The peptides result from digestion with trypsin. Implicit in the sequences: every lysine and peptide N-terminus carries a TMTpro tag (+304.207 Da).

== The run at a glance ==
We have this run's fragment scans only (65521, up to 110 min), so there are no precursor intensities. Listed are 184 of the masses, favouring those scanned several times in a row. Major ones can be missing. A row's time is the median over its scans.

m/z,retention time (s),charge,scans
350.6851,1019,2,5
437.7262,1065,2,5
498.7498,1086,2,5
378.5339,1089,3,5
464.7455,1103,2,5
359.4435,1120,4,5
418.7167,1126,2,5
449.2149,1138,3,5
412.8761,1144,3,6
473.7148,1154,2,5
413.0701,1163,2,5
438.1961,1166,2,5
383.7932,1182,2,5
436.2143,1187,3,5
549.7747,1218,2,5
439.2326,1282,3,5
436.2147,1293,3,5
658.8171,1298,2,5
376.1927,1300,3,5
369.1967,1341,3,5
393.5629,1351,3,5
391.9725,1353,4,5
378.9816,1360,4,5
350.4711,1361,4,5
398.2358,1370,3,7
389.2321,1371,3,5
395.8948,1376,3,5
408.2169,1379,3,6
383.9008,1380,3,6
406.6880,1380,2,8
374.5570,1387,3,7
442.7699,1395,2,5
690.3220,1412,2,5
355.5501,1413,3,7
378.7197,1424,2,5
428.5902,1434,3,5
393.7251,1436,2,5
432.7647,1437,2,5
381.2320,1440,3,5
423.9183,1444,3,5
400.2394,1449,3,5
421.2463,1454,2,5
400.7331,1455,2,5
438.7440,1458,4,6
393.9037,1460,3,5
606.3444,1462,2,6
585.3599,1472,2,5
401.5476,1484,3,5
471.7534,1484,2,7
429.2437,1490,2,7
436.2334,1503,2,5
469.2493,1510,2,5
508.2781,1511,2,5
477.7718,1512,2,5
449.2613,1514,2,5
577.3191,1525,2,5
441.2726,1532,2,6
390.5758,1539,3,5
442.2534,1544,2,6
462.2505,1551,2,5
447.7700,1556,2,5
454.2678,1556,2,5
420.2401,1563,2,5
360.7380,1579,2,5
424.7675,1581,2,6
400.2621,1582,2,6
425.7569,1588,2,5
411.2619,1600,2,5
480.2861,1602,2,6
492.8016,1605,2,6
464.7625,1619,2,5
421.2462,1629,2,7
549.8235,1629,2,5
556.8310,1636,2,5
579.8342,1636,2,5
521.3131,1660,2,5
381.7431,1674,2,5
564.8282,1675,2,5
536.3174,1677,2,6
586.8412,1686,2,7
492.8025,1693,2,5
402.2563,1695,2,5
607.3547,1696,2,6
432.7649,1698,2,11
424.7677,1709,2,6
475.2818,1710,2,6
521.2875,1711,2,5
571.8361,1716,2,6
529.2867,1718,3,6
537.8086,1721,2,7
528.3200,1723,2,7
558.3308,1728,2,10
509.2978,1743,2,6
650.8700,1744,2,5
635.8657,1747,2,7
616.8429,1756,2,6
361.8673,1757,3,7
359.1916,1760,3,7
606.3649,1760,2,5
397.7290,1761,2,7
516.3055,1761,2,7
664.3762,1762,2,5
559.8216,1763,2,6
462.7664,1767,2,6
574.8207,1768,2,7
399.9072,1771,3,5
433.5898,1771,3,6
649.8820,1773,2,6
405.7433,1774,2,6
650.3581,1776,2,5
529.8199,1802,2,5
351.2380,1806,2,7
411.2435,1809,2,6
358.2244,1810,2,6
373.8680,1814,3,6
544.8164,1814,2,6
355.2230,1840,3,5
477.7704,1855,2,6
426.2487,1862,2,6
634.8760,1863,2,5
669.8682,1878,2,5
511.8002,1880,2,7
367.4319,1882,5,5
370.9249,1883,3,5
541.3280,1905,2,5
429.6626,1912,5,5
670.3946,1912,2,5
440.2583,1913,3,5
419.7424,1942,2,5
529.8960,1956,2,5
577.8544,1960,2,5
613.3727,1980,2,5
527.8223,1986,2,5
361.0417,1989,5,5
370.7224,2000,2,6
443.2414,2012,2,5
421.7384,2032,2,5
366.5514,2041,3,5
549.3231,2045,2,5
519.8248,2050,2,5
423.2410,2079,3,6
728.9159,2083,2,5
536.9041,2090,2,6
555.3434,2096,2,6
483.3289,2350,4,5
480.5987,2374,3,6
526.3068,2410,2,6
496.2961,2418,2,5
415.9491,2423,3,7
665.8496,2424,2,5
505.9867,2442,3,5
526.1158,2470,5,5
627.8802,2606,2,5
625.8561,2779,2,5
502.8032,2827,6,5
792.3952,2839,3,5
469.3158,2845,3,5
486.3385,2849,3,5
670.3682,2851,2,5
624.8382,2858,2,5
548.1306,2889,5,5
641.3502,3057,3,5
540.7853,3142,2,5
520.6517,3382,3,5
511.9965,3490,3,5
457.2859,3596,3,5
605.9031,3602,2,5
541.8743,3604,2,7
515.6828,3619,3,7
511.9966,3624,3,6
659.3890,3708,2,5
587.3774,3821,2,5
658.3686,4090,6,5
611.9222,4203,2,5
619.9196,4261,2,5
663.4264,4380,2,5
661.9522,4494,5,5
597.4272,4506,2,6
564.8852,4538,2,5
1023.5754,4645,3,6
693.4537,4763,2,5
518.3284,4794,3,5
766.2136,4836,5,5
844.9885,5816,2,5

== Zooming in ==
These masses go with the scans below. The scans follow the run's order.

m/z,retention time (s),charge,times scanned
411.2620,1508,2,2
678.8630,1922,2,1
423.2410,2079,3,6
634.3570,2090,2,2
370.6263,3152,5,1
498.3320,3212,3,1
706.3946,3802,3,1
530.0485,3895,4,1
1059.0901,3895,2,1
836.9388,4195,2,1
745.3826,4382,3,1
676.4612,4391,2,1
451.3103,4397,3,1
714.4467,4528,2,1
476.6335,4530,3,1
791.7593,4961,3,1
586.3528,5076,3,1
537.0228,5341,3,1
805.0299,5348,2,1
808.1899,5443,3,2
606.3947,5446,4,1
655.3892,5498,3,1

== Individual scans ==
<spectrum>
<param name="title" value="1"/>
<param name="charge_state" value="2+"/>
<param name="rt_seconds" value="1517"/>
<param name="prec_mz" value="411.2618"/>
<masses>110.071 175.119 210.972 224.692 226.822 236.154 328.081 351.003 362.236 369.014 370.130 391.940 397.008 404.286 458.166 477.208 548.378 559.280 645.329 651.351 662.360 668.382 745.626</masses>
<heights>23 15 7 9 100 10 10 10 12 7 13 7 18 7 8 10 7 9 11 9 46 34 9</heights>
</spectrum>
Peak assignments: no ion series assigned
Possible peptides: unassigned

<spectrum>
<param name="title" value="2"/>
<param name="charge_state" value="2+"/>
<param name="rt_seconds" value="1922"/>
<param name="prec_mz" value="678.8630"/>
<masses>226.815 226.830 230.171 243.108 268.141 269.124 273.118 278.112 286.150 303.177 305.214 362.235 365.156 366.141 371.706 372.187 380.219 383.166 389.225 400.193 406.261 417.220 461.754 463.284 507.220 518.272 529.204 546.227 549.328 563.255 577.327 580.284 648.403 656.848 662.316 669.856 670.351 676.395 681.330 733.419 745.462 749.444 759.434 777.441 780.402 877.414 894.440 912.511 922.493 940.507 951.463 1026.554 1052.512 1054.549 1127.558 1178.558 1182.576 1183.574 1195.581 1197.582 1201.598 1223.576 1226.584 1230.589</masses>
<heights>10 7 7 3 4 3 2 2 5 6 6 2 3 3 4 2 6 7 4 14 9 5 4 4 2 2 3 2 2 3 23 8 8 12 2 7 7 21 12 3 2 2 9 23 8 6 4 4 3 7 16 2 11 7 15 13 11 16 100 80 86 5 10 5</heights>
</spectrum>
Peak assignments: 577.327 b3; 777.441 b5; 676.395 b4; 951.463 y8; 400.193 y3-NH3; 681.330 y5; 759.434 b5-H2O; 406.261 b1; 580.284 y4; 648.403 a4; 780.402 y6; 669.856 precursor-H2O++; 670.351 precursor-NH3++; 1054.549 b7; 940.507 b6; 303.177 y2; 305.214 cleaved tag; 877.414 y7-NH3; 286.150 y2-NH3; 417.220 y3; 894.440 y7; 912.511 a6; 463.284 b2; 563.255 y4-NH3; 922.493 b6-H2O; 507.220 int(TYNQ); 749.444 a5; 372.187 int(GNVT); 1026.554 a7; 549.328 a3
Possible peptides: {"TGNVTYNQR": "very strong"}

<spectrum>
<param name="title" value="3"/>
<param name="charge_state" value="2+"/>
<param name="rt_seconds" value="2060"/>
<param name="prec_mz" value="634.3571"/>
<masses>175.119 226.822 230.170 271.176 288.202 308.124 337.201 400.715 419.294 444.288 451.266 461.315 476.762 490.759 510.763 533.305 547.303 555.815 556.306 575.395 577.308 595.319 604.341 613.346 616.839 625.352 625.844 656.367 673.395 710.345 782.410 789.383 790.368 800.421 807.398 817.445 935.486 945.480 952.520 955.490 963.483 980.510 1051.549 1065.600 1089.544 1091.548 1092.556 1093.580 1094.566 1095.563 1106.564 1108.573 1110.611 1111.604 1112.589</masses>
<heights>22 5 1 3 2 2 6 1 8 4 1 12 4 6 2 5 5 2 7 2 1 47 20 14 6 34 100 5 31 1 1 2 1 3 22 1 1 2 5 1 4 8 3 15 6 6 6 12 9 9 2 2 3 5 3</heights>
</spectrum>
Peak assignments: 625.844 precursor-NH3++; 595.319 y5; 625.352 precursor-H2O++; 673.395 b3; 175.119 y1; 807.398 y7; 461.315 b1; 980.510 b6; 490.759 b6++; 952.520 a6; 547.303 b7++; 656.367 b3-NH3; 963.483 b6-NH3; 271.176 y2-NH3; 800.421 b5-NH3; 789.383 y7-H2O; 288.202 y2; 308.124 int(GSY); 577.308 y5-H2O; 790.368 y7-NH3; 710.345 y6; 400.715 b5-NH3++; 817.445 b5; 451.266 y3
Possible peptides: {"RPDGSYIR": "very strong"}

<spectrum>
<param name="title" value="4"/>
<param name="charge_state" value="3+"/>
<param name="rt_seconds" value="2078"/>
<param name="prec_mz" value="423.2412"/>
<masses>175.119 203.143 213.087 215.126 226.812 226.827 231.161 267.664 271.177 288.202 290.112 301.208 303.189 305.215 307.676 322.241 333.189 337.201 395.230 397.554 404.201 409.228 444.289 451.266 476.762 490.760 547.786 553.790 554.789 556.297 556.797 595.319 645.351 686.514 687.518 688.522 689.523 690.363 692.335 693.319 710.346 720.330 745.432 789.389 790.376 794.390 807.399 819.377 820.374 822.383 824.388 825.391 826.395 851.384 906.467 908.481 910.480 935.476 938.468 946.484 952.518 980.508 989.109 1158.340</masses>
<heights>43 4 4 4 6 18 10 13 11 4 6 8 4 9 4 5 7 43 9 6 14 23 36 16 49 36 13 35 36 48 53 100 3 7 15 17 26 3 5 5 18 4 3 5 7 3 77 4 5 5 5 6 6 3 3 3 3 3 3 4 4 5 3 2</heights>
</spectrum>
Same neutral mass as scan 3, at another charge and at about the same time. Recurring here: that scan's b6, b6++, y1, y2, y3, y5, y6 and y7.
Peak assignments: 595.319 y5; 807.399 y7; 337.201 b3++; 175.119 y1; 490.760 b6++; 409.228 b5++; 710.346 y6; 451.266 y3; 404.201 y7++; 271.177 y2-NH3; 231.161 b1++; 305.215 cleaved tag; 790.376 y7-NH3; 692.335 y6-H2O; 789.389 y7-H2O; 693.319 y6-NH3; 980.508 b6; 288.202 y2; 952.518 a6; 213.087 int(PD)
Possible peptides: {"RPDGSYIR": "very strong"}

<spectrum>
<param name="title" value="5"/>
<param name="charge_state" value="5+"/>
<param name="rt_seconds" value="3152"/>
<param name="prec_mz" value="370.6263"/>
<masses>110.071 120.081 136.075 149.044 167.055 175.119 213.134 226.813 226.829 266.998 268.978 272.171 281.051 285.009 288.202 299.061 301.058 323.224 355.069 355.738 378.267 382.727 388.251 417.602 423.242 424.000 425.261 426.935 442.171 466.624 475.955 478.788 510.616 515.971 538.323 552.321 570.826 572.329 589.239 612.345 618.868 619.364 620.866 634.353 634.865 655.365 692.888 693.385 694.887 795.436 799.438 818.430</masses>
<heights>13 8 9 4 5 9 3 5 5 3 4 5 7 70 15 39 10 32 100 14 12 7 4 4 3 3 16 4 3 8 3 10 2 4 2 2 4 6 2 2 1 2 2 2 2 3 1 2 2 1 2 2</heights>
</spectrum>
Peak assignments: no ion series assigned
Possible peptides: none found

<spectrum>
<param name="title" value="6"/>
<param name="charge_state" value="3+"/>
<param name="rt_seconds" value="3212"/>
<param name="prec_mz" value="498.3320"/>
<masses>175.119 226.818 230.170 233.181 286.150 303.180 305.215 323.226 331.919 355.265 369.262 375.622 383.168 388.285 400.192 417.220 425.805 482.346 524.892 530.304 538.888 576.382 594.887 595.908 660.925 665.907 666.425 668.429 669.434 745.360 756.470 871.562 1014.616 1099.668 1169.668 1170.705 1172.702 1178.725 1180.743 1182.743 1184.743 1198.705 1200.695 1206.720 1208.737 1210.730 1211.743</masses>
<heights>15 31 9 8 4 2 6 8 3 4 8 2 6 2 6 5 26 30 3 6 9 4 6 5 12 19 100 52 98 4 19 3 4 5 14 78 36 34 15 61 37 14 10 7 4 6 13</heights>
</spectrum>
Peak assignments: 482.346 b3++; 425.805 b2++; 756.470 y6; 175.119 y1; 538.888 b4++; 369.262 b1++; 400.192 y3-NH3; 530.304 y4; 305.215 cleaved tag; 595.908 b5++; 417.220 y3; 286.150 y2-NH3; 303.180 y2
Possible peptides: {"KLLLNQR": "very strong"}

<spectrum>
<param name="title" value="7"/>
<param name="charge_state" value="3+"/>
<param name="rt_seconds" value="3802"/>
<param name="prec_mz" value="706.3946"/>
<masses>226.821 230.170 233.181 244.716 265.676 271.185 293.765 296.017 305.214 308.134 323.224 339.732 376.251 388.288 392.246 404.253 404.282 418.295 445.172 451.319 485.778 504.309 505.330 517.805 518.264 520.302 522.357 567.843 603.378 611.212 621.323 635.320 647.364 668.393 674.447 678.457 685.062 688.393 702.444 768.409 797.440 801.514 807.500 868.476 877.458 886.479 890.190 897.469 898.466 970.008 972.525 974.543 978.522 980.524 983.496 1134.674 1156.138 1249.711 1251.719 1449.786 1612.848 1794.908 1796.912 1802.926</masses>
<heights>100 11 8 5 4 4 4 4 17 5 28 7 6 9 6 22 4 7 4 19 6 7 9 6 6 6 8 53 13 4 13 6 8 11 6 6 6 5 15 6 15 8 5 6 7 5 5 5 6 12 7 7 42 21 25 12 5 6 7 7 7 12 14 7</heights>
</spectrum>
Peak assignments: 567.843 y7++; 983.496 b6; 404.253 y4++; 305.214 cleaved tag; 797.440 b4; 1134.674 y7; 668.393 b3; 505.330 b2; 1449.786 y10; 1612.848 y11; 339.732 y3++; 868.476 b5; 392.246 b1; 1249.711 y8; 678.457 y3; 807.500 y4
Possible peptides: {"SLYEADLVDEAKR": "very strong"}

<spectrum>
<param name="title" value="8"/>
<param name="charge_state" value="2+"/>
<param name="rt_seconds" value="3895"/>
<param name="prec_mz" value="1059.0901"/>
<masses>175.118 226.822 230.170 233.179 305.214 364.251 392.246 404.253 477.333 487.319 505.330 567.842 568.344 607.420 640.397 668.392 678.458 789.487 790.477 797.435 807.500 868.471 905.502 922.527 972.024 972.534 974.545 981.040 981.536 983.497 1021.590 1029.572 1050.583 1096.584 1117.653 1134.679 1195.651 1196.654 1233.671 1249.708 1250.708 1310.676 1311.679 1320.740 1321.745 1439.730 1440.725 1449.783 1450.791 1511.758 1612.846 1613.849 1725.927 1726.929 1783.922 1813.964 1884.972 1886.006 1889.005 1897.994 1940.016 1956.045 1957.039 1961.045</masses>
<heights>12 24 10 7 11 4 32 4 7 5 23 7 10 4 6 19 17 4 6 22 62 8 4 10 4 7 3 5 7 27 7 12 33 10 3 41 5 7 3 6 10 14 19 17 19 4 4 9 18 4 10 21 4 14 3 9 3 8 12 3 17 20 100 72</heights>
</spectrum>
Same neutral mass as scan 7, at another charge, but 2 min later. Recurring here: that scan's b6, y3, y4, y7, y7++, y8, y10 and y11.
Peak assignments: 807.500 y4; 1134.679 y7; 1050.583 precursor-NH3++; 392.246 b1; 983.497 b6; 505.330 b2; 797.435 b4; 1311.679 b9 isotope; 1321.745 y9 isotope; 668.392 b3; 678.458 y3; 1320.740 y9; 1310.676 b9; 175.118 y1; 305.214 cleaved tag; 1096.584 b7; 922.527 y5; 1612.846 y11; 568.344 y7++ isotope; 1449.783 y10; 868.471 b5; 567.842 y7++; 972.534 b12++ isotope; 1021.590 y6; 477.333 a2; 790.477 y4-NH3; 1249.708 y8; 640.397 a3; 1195.651 b8; 487.319 b2-H2O; 1440.725 b10 isotope; 607.420 y2; 364.251 a1; 789.487 y4-H2O; 1439.730 b10; 1725.927 y12; 972.024 b12++; 905.502 y5-NH3; 1117.653 y7-NH3
Possible peptides: {"SLYEADLVDEAKR": "very strong"}

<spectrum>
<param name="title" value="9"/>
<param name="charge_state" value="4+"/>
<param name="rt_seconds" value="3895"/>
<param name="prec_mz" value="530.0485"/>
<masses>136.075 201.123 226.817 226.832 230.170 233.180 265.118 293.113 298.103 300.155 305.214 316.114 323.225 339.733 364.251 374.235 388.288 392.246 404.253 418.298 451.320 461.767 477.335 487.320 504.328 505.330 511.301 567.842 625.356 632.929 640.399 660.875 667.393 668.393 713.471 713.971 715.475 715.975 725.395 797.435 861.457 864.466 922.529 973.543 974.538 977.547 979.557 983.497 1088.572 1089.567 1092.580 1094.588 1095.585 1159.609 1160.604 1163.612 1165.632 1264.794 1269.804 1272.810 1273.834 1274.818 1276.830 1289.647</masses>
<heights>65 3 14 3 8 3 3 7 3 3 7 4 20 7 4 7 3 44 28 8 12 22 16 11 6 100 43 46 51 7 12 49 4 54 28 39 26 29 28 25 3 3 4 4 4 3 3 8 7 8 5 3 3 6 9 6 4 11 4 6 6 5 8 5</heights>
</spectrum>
The same neutral mass as scan 8, at another charge and at about the same time. Shared peaks include scan 8's b1, b2, b3, b4, b6, y5 and y7++.
Peak assignments: 505.330 b2; 136.075 imm Y; 668.393 b3; 625.356 y8++; 660.875 y9++; 567.842 y7++; 392.246 b1; 511.301 y6++; 404.253 y4++; 725.395 y10++; 797.435 b4; 461.767 y5++; 477.335 a2; 640.399 a3; 487.320 b2-H2O; 983.497 b6; 305.214 cleaved tag; 339.733 y3++; 293.113 int(YE); 316.114 int(EAD); 922.529 y5; 364.251 a1; 265.118 int(YE-CO); 300.155 int(ADL); 298.103 int(EAD-H2O)
Possible peptides: {"SLYEADLVDEAKR": "very strong"}

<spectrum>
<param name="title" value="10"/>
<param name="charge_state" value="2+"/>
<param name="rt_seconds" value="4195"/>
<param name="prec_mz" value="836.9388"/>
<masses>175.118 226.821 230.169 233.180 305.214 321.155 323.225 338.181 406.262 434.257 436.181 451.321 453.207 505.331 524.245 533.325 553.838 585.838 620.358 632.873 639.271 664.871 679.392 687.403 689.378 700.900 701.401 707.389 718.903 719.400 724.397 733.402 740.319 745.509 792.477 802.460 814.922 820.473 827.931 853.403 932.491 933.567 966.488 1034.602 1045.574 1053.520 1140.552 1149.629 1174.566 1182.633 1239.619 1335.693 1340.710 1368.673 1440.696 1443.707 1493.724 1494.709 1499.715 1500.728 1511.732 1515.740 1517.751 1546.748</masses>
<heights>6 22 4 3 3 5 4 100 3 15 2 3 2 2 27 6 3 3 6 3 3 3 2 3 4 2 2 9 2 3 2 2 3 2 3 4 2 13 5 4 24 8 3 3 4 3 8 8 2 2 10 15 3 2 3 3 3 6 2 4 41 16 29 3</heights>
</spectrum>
Peak assignments: 338.181 y2; 524.245 y4; 434.257 b1; 1335.693 b10; 820.473 b5; 1239.619 y11; 707.389 b4; 1140.552 y10; 1149.629 b8; 620.358 b3; 175.118 y1; 533.325 b2; 321.155 y2-NH3; 827.931 precursor-H2O++; 802.460 b5-H2O; 853.403 y7; 689.378 b4-H2O; 305.214 cleaved tag; 639.271 y5; 1053.520 y9; 792.477 a5; 740.319 y6; 1034.602 b7; 966.488 y8; 406.262 a1; 453.207 y3; 505.331 a2; 679.392 a4; 436.181 y3-NH3
Possible peptides: {"EVSSLLTDADYR": "very strong"}

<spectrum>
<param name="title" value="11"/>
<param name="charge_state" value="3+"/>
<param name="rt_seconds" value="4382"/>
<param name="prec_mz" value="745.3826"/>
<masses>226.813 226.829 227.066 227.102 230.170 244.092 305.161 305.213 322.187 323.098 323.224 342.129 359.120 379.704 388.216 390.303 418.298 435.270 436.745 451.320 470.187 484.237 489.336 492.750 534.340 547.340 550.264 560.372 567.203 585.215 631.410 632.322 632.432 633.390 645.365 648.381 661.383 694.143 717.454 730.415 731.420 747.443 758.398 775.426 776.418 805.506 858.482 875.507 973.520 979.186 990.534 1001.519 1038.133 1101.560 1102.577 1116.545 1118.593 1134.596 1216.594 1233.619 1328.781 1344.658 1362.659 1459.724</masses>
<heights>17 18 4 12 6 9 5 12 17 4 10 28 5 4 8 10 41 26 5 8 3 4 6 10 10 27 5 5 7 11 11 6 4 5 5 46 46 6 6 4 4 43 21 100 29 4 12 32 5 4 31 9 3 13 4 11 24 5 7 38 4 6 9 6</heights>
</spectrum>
Peak assignments: 775.426 b4; 648.381 y5; 661.383 b3; 747.443 y6; 418.298 b1; 1233.619 y10; 875.507 y7; 990.534 y8; 342.129 int(PED); 547.340 b2; 435.270 y3; 1118.593 y9; 758.398 b4-NH3; 322.187 y2; 1101.560 y9-NH3; 227.102 int(PE); 305.213 cleaved tag; 858.482 y7-NH3; 585.215 int(PEDQD); 1116.545 b7; 534.340 y4; 390.303 a1; 1001.519 b6; 1362.659 y11; 244.092 int(EN); 1216.594 y10-NH3; 1344.658 y11-H2O; 1459.724 y12; 305.161 y2-NH3; 359.120 int(DQD); 633.390 a3; 973.520 a6; 470.187 int(PEDQ)
Possible peptides: {"LENNPEDQDQVNVLFR": "very strong"}

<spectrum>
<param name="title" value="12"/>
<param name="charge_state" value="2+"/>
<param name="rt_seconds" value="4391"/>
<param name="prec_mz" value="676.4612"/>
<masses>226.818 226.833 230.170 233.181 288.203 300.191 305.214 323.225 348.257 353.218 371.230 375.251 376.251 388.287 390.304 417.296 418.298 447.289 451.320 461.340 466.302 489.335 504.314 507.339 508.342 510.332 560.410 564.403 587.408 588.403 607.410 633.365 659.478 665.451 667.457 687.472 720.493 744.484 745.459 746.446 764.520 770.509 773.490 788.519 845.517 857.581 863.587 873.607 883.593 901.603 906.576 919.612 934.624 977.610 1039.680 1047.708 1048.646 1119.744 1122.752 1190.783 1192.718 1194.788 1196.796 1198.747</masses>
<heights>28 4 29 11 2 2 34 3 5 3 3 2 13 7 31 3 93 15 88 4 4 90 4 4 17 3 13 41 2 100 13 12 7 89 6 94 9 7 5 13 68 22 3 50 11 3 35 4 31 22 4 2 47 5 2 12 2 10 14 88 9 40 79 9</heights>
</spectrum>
Peak assignments: 588.403 b3; 687.472 b4; 418.298 b1; 489.335 b2; 665.451 y3; 451.320 y1; 764.520 y4; 788.519 b5; 934.624 y6; 564.403 y2; 863.587 y5; 305.214 cleaved tag; 883.593 b6-H2O; 390.304 a1; 770.509 b5-H2O; 901.603 b6; 560.410 a3; 659.478 a4; 667.457 precursor-H2O++; 873.607 a6; 461.340 a2; 371.230 int(AVVT); 300.191 int(VVT)
Possible peptides: {"LAVVTIK": "strong"}
Likely also present: AAWLVGK (2+, m/z 676.93): 447.289 b2; 508.342 y2; 607.410 y3; 633.365 b3; 720.493 y4; 746.446 b4; 845.517 b5; 906.576 y5; 977.610 y6

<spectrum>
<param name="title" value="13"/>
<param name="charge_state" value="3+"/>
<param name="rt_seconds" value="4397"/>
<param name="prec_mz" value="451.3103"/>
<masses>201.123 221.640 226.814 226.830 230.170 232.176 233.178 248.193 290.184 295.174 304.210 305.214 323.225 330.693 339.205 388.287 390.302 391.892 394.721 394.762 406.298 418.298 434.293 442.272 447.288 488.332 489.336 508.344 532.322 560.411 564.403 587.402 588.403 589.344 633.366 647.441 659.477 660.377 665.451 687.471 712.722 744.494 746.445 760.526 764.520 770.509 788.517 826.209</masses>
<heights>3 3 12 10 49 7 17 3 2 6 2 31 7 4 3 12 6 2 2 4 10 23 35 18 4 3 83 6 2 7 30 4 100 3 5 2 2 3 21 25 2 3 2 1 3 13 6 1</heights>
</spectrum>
The same neutral mass as scan 12, at another charge and at about the same time. Recurring here: that scan's b1, b2, b3, b4, b5, y2, y3 and y4.
Peak assignments: 588.403 b3; 489.336 b2; 434.293 y1-NH3; 305.214 cleaved tag; 564.403 y2; 687.471 b4; 418.298 b1; 665.451 y3; 770.509 b5-H2O; 560.411 a3; 788.517 b5; 390.302 a1; 764.520 y4; 201.123 int(VT); 659.477 a4; 647.441 y3-H2O; 760.526 a5
Possible peptides: {"LAVVTIK": "strong"}

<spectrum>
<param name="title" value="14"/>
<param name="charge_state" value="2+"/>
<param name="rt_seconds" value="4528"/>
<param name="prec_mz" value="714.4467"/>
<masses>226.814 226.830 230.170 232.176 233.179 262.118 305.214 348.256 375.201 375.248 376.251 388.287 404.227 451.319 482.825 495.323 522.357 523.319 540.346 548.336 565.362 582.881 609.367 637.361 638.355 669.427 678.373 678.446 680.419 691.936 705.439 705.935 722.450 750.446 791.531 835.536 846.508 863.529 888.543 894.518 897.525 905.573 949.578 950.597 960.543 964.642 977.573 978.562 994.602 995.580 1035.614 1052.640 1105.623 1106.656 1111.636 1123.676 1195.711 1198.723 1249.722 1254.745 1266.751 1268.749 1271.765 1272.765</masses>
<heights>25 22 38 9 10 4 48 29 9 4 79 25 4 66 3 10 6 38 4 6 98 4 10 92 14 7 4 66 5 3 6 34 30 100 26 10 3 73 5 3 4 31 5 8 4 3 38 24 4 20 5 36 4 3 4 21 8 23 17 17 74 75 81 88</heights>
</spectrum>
Peak assignments: 750.446 b4; 565.362 y2; 637.361 b3; 376.251 b1; 863.529 b5; 678.446 y3; 451.319 y1; 305.214 cleaved tag; 977.573 b6; 523.319 b2; 1052.640 y6; 705.935 precursor-NH3++; 905.573 y5; 722.450 a4; 348.256 a1; 791.531 y4; 495.323 a2; 609.367 a3; 835.536 a5; 375.201 int(FNL); 705.439 precursor-H2O++; 548.336 y2-NH3; 1035.614 y6-NH3; 949.578 a6; 888.543 y5-NH3; 960.543 b6-NH3; 262.118 int(FN); 846.508 b5-NH3
Possible peptides: {"AFNLLNK": "very strong"}

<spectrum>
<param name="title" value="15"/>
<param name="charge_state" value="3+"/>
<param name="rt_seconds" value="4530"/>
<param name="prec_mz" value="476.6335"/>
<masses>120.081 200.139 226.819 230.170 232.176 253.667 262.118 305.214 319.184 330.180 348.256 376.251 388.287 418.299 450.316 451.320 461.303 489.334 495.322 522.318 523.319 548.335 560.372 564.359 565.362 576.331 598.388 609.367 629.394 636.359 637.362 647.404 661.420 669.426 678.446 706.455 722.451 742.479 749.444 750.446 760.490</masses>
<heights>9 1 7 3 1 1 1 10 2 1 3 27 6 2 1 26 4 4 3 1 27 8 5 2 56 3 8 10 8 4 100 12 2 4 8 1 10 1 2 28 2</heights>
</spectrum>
The same neutral mass as scan 14, at another charge and at about the same time. Shared peaks include that scan's b1, b2, b3, b4, y1, y2 and y3.
Peak assignments: 637.362 b3; 565.362 y2; 750.446 b4; 376.251 b1; 523.319 b2; 451.320 y1; 722.451 a4; 305.214 cleaved tag; 609.367 a3; 120.081 imm F; 678.446 y3; 548.335 y2-NH3; 348.256 a1; 495.322 a2; 661.420 y3-NH3; 262.118 int(FN)
Possible peptides: {"AFNLLNK": "very strong"}

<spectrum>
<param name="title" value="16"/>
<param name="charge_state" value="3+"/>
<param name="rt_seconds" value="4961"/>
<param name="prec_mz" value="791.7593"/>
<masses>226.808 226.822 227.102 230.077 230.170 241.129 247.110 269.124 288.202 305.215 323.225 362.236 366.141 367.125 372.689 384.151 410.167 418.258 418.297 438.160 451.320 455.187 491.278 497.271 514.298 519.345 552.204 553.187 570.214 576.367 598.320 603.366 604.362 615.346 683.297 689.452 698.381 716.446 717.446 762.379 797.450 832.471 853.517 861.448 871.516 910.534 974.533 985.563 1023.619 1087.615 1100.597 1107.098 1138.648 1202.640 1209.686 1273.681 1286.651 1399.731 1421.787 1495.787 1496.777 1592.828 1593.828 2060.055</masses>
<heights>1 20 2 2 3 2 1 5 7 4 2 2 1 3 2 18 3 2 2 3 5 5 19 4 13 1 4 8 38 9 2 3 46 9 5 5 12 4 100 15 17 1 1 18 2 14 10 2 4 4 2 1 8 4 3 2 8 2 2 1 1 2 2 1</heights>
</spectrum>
Peak assignments: 717.446 b4; 604.362 b3; 570.214 int(PGNDAD); 491.278 b2; 384.151 int(PGND); 861.448 y7; 797.450 y7-CH4SO; 762.379 y6; 910.534 y8-CH4SO; 514.298 y4; 698.381 y6-CH4SO; 974.533 y8; 576.367 a3; 615.346 y5; 1138.648 y10-CH4SO; 1286.651 b10; 288.202 y2; 269.124 int(PGN); 689.452 a4; 455.187 int(PGNDA); 1202.640 y10; 1023.619 y9-CH4SO; 1087.615 y9; 497.271 y4-NH3; 305.215 cleaved tag; 1209.686 y11-CH4SO; 871.516 b6; 1593.828 y15-CH4SO isotope; 227.102 int(PE); 1100.597 b8; 598.320 y5-NH3; 230.077 int(ND); 1399.731 b11; 1592.828 y15-CH4SO; 362.236 b1; 372.689 y6-H2O++; 1273.681 y11; 985.563 b7; 853.517 b6-H2O; 1495.787 b12-NH3; 247.110 int(VM[Oxidation])
Possible peptides: {"GEILPGNDADLLVM[Oxidation]TPELR": "very strong"}

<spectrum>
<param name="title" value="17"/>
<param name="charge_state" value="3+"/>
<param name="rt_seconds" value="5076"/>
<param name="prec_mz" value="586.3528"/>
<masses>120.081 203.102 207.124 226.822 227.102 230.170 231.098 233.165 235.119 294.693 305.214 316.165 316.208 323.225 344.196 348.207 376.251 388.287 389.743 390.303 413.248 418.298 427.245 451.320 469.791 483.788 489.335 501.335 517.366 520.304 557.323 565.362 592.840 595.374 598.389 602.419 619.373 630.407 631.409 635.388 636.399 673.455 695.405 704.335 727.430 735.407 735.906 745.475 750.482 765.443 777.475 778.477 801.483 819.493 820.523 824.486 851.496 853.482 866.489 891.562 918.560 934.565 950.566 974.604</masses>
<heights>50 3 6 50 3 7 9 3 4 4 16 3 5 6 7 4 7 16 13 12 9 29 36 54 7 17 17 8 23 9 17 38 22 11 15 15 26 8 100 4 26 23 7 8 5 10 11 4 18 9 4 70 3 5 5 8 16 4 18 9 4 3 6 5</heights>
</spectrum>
Peak assignments: 631.409 b3; 778.477 b4; 451.320 y1; 120.081 imm F; 565.362 y2; 418.298 b1; 636.399 y3; 619.373 y3-NH3; 517.366 b2; 866.489 y5; 750.482 a4; 305.214 cleaved tag; 390.303 a1; 231.098 int(TE); 891.562 b5; 765.443 y4; 974.604 b6-H2O; 203.102 int(TE-CO)
Possible peptides: {"IVNFLTEANK": "very strong"}

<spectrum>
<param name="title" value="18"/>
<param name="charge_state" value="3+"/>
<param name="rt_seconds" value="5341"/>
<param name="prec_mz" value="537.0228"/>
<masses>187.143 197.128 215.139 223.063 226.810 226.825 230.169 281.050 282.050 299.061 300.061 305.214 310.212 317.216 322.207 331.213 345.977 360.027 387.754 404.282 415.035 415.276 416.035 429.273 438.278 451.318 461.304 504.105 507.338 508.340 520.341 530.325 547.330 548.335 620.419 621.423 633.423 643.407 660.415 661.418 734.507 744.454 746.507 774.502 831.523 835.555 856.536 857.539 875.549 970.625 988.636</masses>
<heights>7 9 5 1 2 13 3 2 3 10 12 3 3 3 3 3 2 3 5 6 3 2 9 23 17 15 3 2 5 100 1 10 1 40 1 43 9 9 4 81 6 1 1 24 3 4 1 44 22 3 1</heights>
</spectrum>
Peak assignments: 508.340 y2; 661.418 b4; 857.539 b6-H2O; 621.423 y3; 548.335 b3; 774.502 b5; 875.549 b6; 451.318 y1; 530.325 b3-H2O; 633.423 a4; 197.128 int(IT-H2O); 643.407 b4-H2O; 187.143 int(IT-CO); 404.282 b1; 734.507 y4; 215.139 int(IT); 835.555 y5; 305.214 cleaved tag; 461.304 b2; 970.625 b7-H2O; 520.341 a3; 988.636 b7; 746.507 a5
Possible peptides: {"VGSIITILGK": "very strong"}

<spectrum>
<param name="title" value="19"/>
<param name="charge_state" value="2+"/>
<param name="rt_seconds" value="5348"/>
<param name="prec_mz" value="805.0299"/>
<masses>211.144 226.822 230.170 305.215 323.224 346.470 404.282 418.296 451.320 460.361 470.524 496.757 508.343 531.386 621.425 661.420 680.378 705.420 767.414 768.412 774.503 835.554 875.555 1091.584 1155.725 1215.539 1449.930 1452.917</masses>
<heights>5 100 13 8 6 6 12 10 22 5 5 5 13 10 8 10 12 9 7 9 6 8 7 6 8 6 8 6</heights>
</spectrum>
Same neutral mass as scan 18, at another charge and at about the same time. Recurring here: scan 18's b1, b4, b5, b6, y1, y2, y3 and y5.
Peak assignments: 451.320 y1; 508.343 y2; 404.282 b1; 661.420 b4; 835.554 y5; 305.215 cleaved tag; 621.425 y3; 875.555 b6; 774.503 b5
Possible peptides: {"VGSIITILGK": "very strong"}

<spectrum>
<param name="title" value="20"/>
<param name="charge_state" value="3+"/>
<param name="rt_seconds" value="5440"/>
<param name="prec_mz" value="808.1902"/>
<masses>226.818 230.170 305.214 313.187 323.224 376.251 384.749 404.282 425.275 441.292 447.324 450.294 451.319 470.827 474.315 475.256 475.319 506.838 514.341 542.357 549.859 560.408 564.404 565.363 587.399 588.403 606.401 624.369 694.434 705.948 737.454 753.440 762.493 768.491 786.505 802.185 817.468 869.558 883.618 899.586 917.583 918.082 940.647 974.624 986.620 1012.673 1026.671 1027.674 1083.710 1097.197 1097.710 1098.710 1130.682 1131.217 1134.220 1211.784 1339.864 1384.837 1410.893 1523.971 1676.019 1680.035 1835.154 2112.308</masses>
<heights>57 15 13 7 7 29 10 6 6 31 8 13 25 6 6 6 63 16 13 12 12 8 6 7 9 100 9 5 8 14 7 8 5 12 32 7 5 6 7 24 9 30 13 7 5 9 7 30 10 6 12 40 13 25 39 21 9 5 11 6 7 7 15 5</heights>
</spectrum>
Peak assignments: 588.403 b3; 475.319 b2; 1098.710 y5; 786.505 b5; 918.082 y12++; 1027.674 y4; 376.251 b1; 451.319 y1; 899.586 b6; 1211.784 precursor++; 1835.154 y12; 705.948 y8++; 514.341 y4++; 305.214 cleaved tag; 940.647 y3; 549.859 y5++; 768.491 b5-H2O; 1410.893 y8; 1083.710 b8; 1012.673 b7; 1339.864 y7; 606.401 y6++; 560.408 a3; 447.324 a2; 974.624 y13++; 802.185 precursor-H2O+++; 883.618 y2; 313.187 int(IAQ); 470.827 y3++; 1523.971 y9; 869.558 y11++; 425.275 int(IPTI); 762.493 y9++; 986.620 b14++; 624.369 int(PTIIAQ)
Possible peptides: {"AVIPTIIAQIASGKK": "very strong"}

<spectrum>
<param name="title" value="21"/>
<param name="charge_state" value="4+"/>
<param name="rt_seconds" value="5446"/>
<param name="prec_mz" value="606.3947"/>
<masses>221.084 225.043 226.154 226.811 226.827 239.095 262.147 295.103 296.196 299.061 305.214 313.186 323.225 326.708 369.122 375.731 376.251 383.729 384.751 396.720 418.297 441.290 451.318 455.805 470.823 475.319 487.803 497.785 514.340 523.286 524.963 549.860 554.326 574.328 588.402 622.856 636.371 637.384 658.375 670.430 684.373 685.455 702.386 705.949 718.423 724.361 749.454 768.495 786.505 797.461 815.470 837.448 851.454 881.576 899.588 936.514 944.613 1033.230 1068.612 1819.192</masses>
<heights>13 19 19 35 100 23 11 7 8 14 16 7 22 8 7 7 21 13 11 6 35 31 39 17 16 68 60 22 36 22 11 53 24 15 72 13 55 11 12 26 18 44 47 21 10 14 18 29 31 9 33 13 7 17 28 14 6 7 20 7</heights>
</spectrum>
The same neutral mass as scan 20, at another charge and at about the same time. The peaks in common include scan 20's b3, b5, b6, y1, y3++, y4++, y5++ and y8++.
Peak assignments: 588.402 b3; 475.319 b2; 549.860 y5++; 685.455 b4; 451.318 y1; 514.340 y4++; 786.505 b5; 768.495 b5-H2O; 899.588 b6; 670.430 y7++; 705.949 y8++; 376.251 b1; 881.576 b6-H2O; 305.214 cleaved tag; 470.823 y3++; 313.186 int(IAQ)
Possible peptides: {"AVIPTIIAQIASGKK": "very strong"}

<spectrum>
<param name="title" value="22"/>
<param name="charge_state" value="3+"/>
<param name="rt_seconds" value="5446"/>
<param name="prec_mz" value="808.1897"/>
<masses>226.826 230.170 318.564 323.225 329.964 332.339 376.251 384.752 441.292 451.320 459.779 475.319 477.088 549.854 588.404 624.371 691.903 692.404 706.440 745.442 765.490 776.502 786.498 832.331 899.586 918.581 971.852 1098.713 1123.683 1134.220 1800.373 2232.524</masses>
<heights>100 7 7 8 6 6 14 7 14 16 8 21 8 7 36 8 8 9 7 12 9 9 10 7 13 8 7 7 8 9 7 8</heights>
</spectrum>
Same precursor as scan 20 and at about the same time. Recurring here: scan 20's b1, b2, b3, b5, b6, y1, y5 and y5++.
Peak assignments: 588.404 b3; 475.319 b2; 451.320 y1; 376.251 b1; 899.586 b6; 786.498 b5; 624.371 int(PTIIAQ); 1098.713 y5; 549.854 y5++
Possible peptides: {"AVIPTIIAQIASGKK": "very strong"}

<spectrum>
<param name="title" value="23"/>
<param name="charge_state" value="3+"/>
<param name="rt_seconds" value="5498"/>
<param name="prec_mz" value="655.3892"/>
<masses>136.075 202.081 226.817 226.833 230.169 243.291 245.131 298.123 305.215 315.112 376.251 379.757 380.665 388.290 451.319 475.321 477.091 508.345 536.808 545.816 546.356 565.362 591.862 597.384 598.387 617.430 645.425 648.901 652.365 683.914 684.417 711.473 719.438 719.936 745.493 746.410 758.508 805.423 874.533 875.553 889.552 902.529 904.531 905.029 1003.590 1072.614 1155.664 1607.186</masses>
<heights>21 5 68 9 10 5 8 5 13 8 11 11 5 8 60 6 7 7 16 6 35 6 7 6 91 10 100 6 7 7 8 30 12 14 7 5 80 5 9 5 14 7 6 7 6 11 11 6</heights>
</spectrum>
Peak assignments: 645.425 b4; 598.387 y2; 758.508 b5; 451.319 y1; 546.356 b3; 711.473 y3; 136.075 imm Y; 889.552 b6; 305.215 cleaved tag; 376.251 b1; 1072.614 b8-H2O; 617.430 a4; 874.533 y4; 245.131 int(LM); 1003.590 b7; 202.081 int(NS)
Possible peptides: {"ALGVLMNSYIFK": "very strong"}

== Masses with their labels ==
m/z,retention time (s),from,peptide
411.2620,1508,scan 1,unlabelled
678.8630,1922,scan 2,TGNVTYNQR
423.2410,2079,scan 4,RPDGSYIR
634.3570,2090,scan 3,RPDGSYIR
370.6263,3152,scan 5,unlabelled
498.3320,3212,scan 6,KLLLNQR
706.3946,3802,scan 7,SLYEADLVDEAKR
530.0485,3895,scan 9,SLYEADLVDEAKR
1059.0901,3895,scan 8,SLYEADLVDEAKR
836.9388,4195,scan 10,EVSSLLTDADYR
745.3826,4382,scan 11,LENNPEDQDQVNVLFR
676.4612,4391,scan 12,LAVVTIK
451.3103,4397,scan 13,LAVVTIK
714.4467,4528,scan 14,AFNLLNK
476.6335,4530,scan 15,AFNLLNK
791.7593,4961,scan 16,GEILPGNDADLLVM[Oxidation]TPELR
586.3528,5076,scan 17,IVNFLTEANK
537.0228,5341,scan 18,VGSIITILGK
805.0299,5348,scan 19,VGSIITILGK
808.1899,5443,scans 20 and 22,AVIPTIIAQIASGKK
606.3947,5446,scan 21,AVIPTIIAQIASGKK
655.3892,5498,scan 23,ALGVLMNSYIFK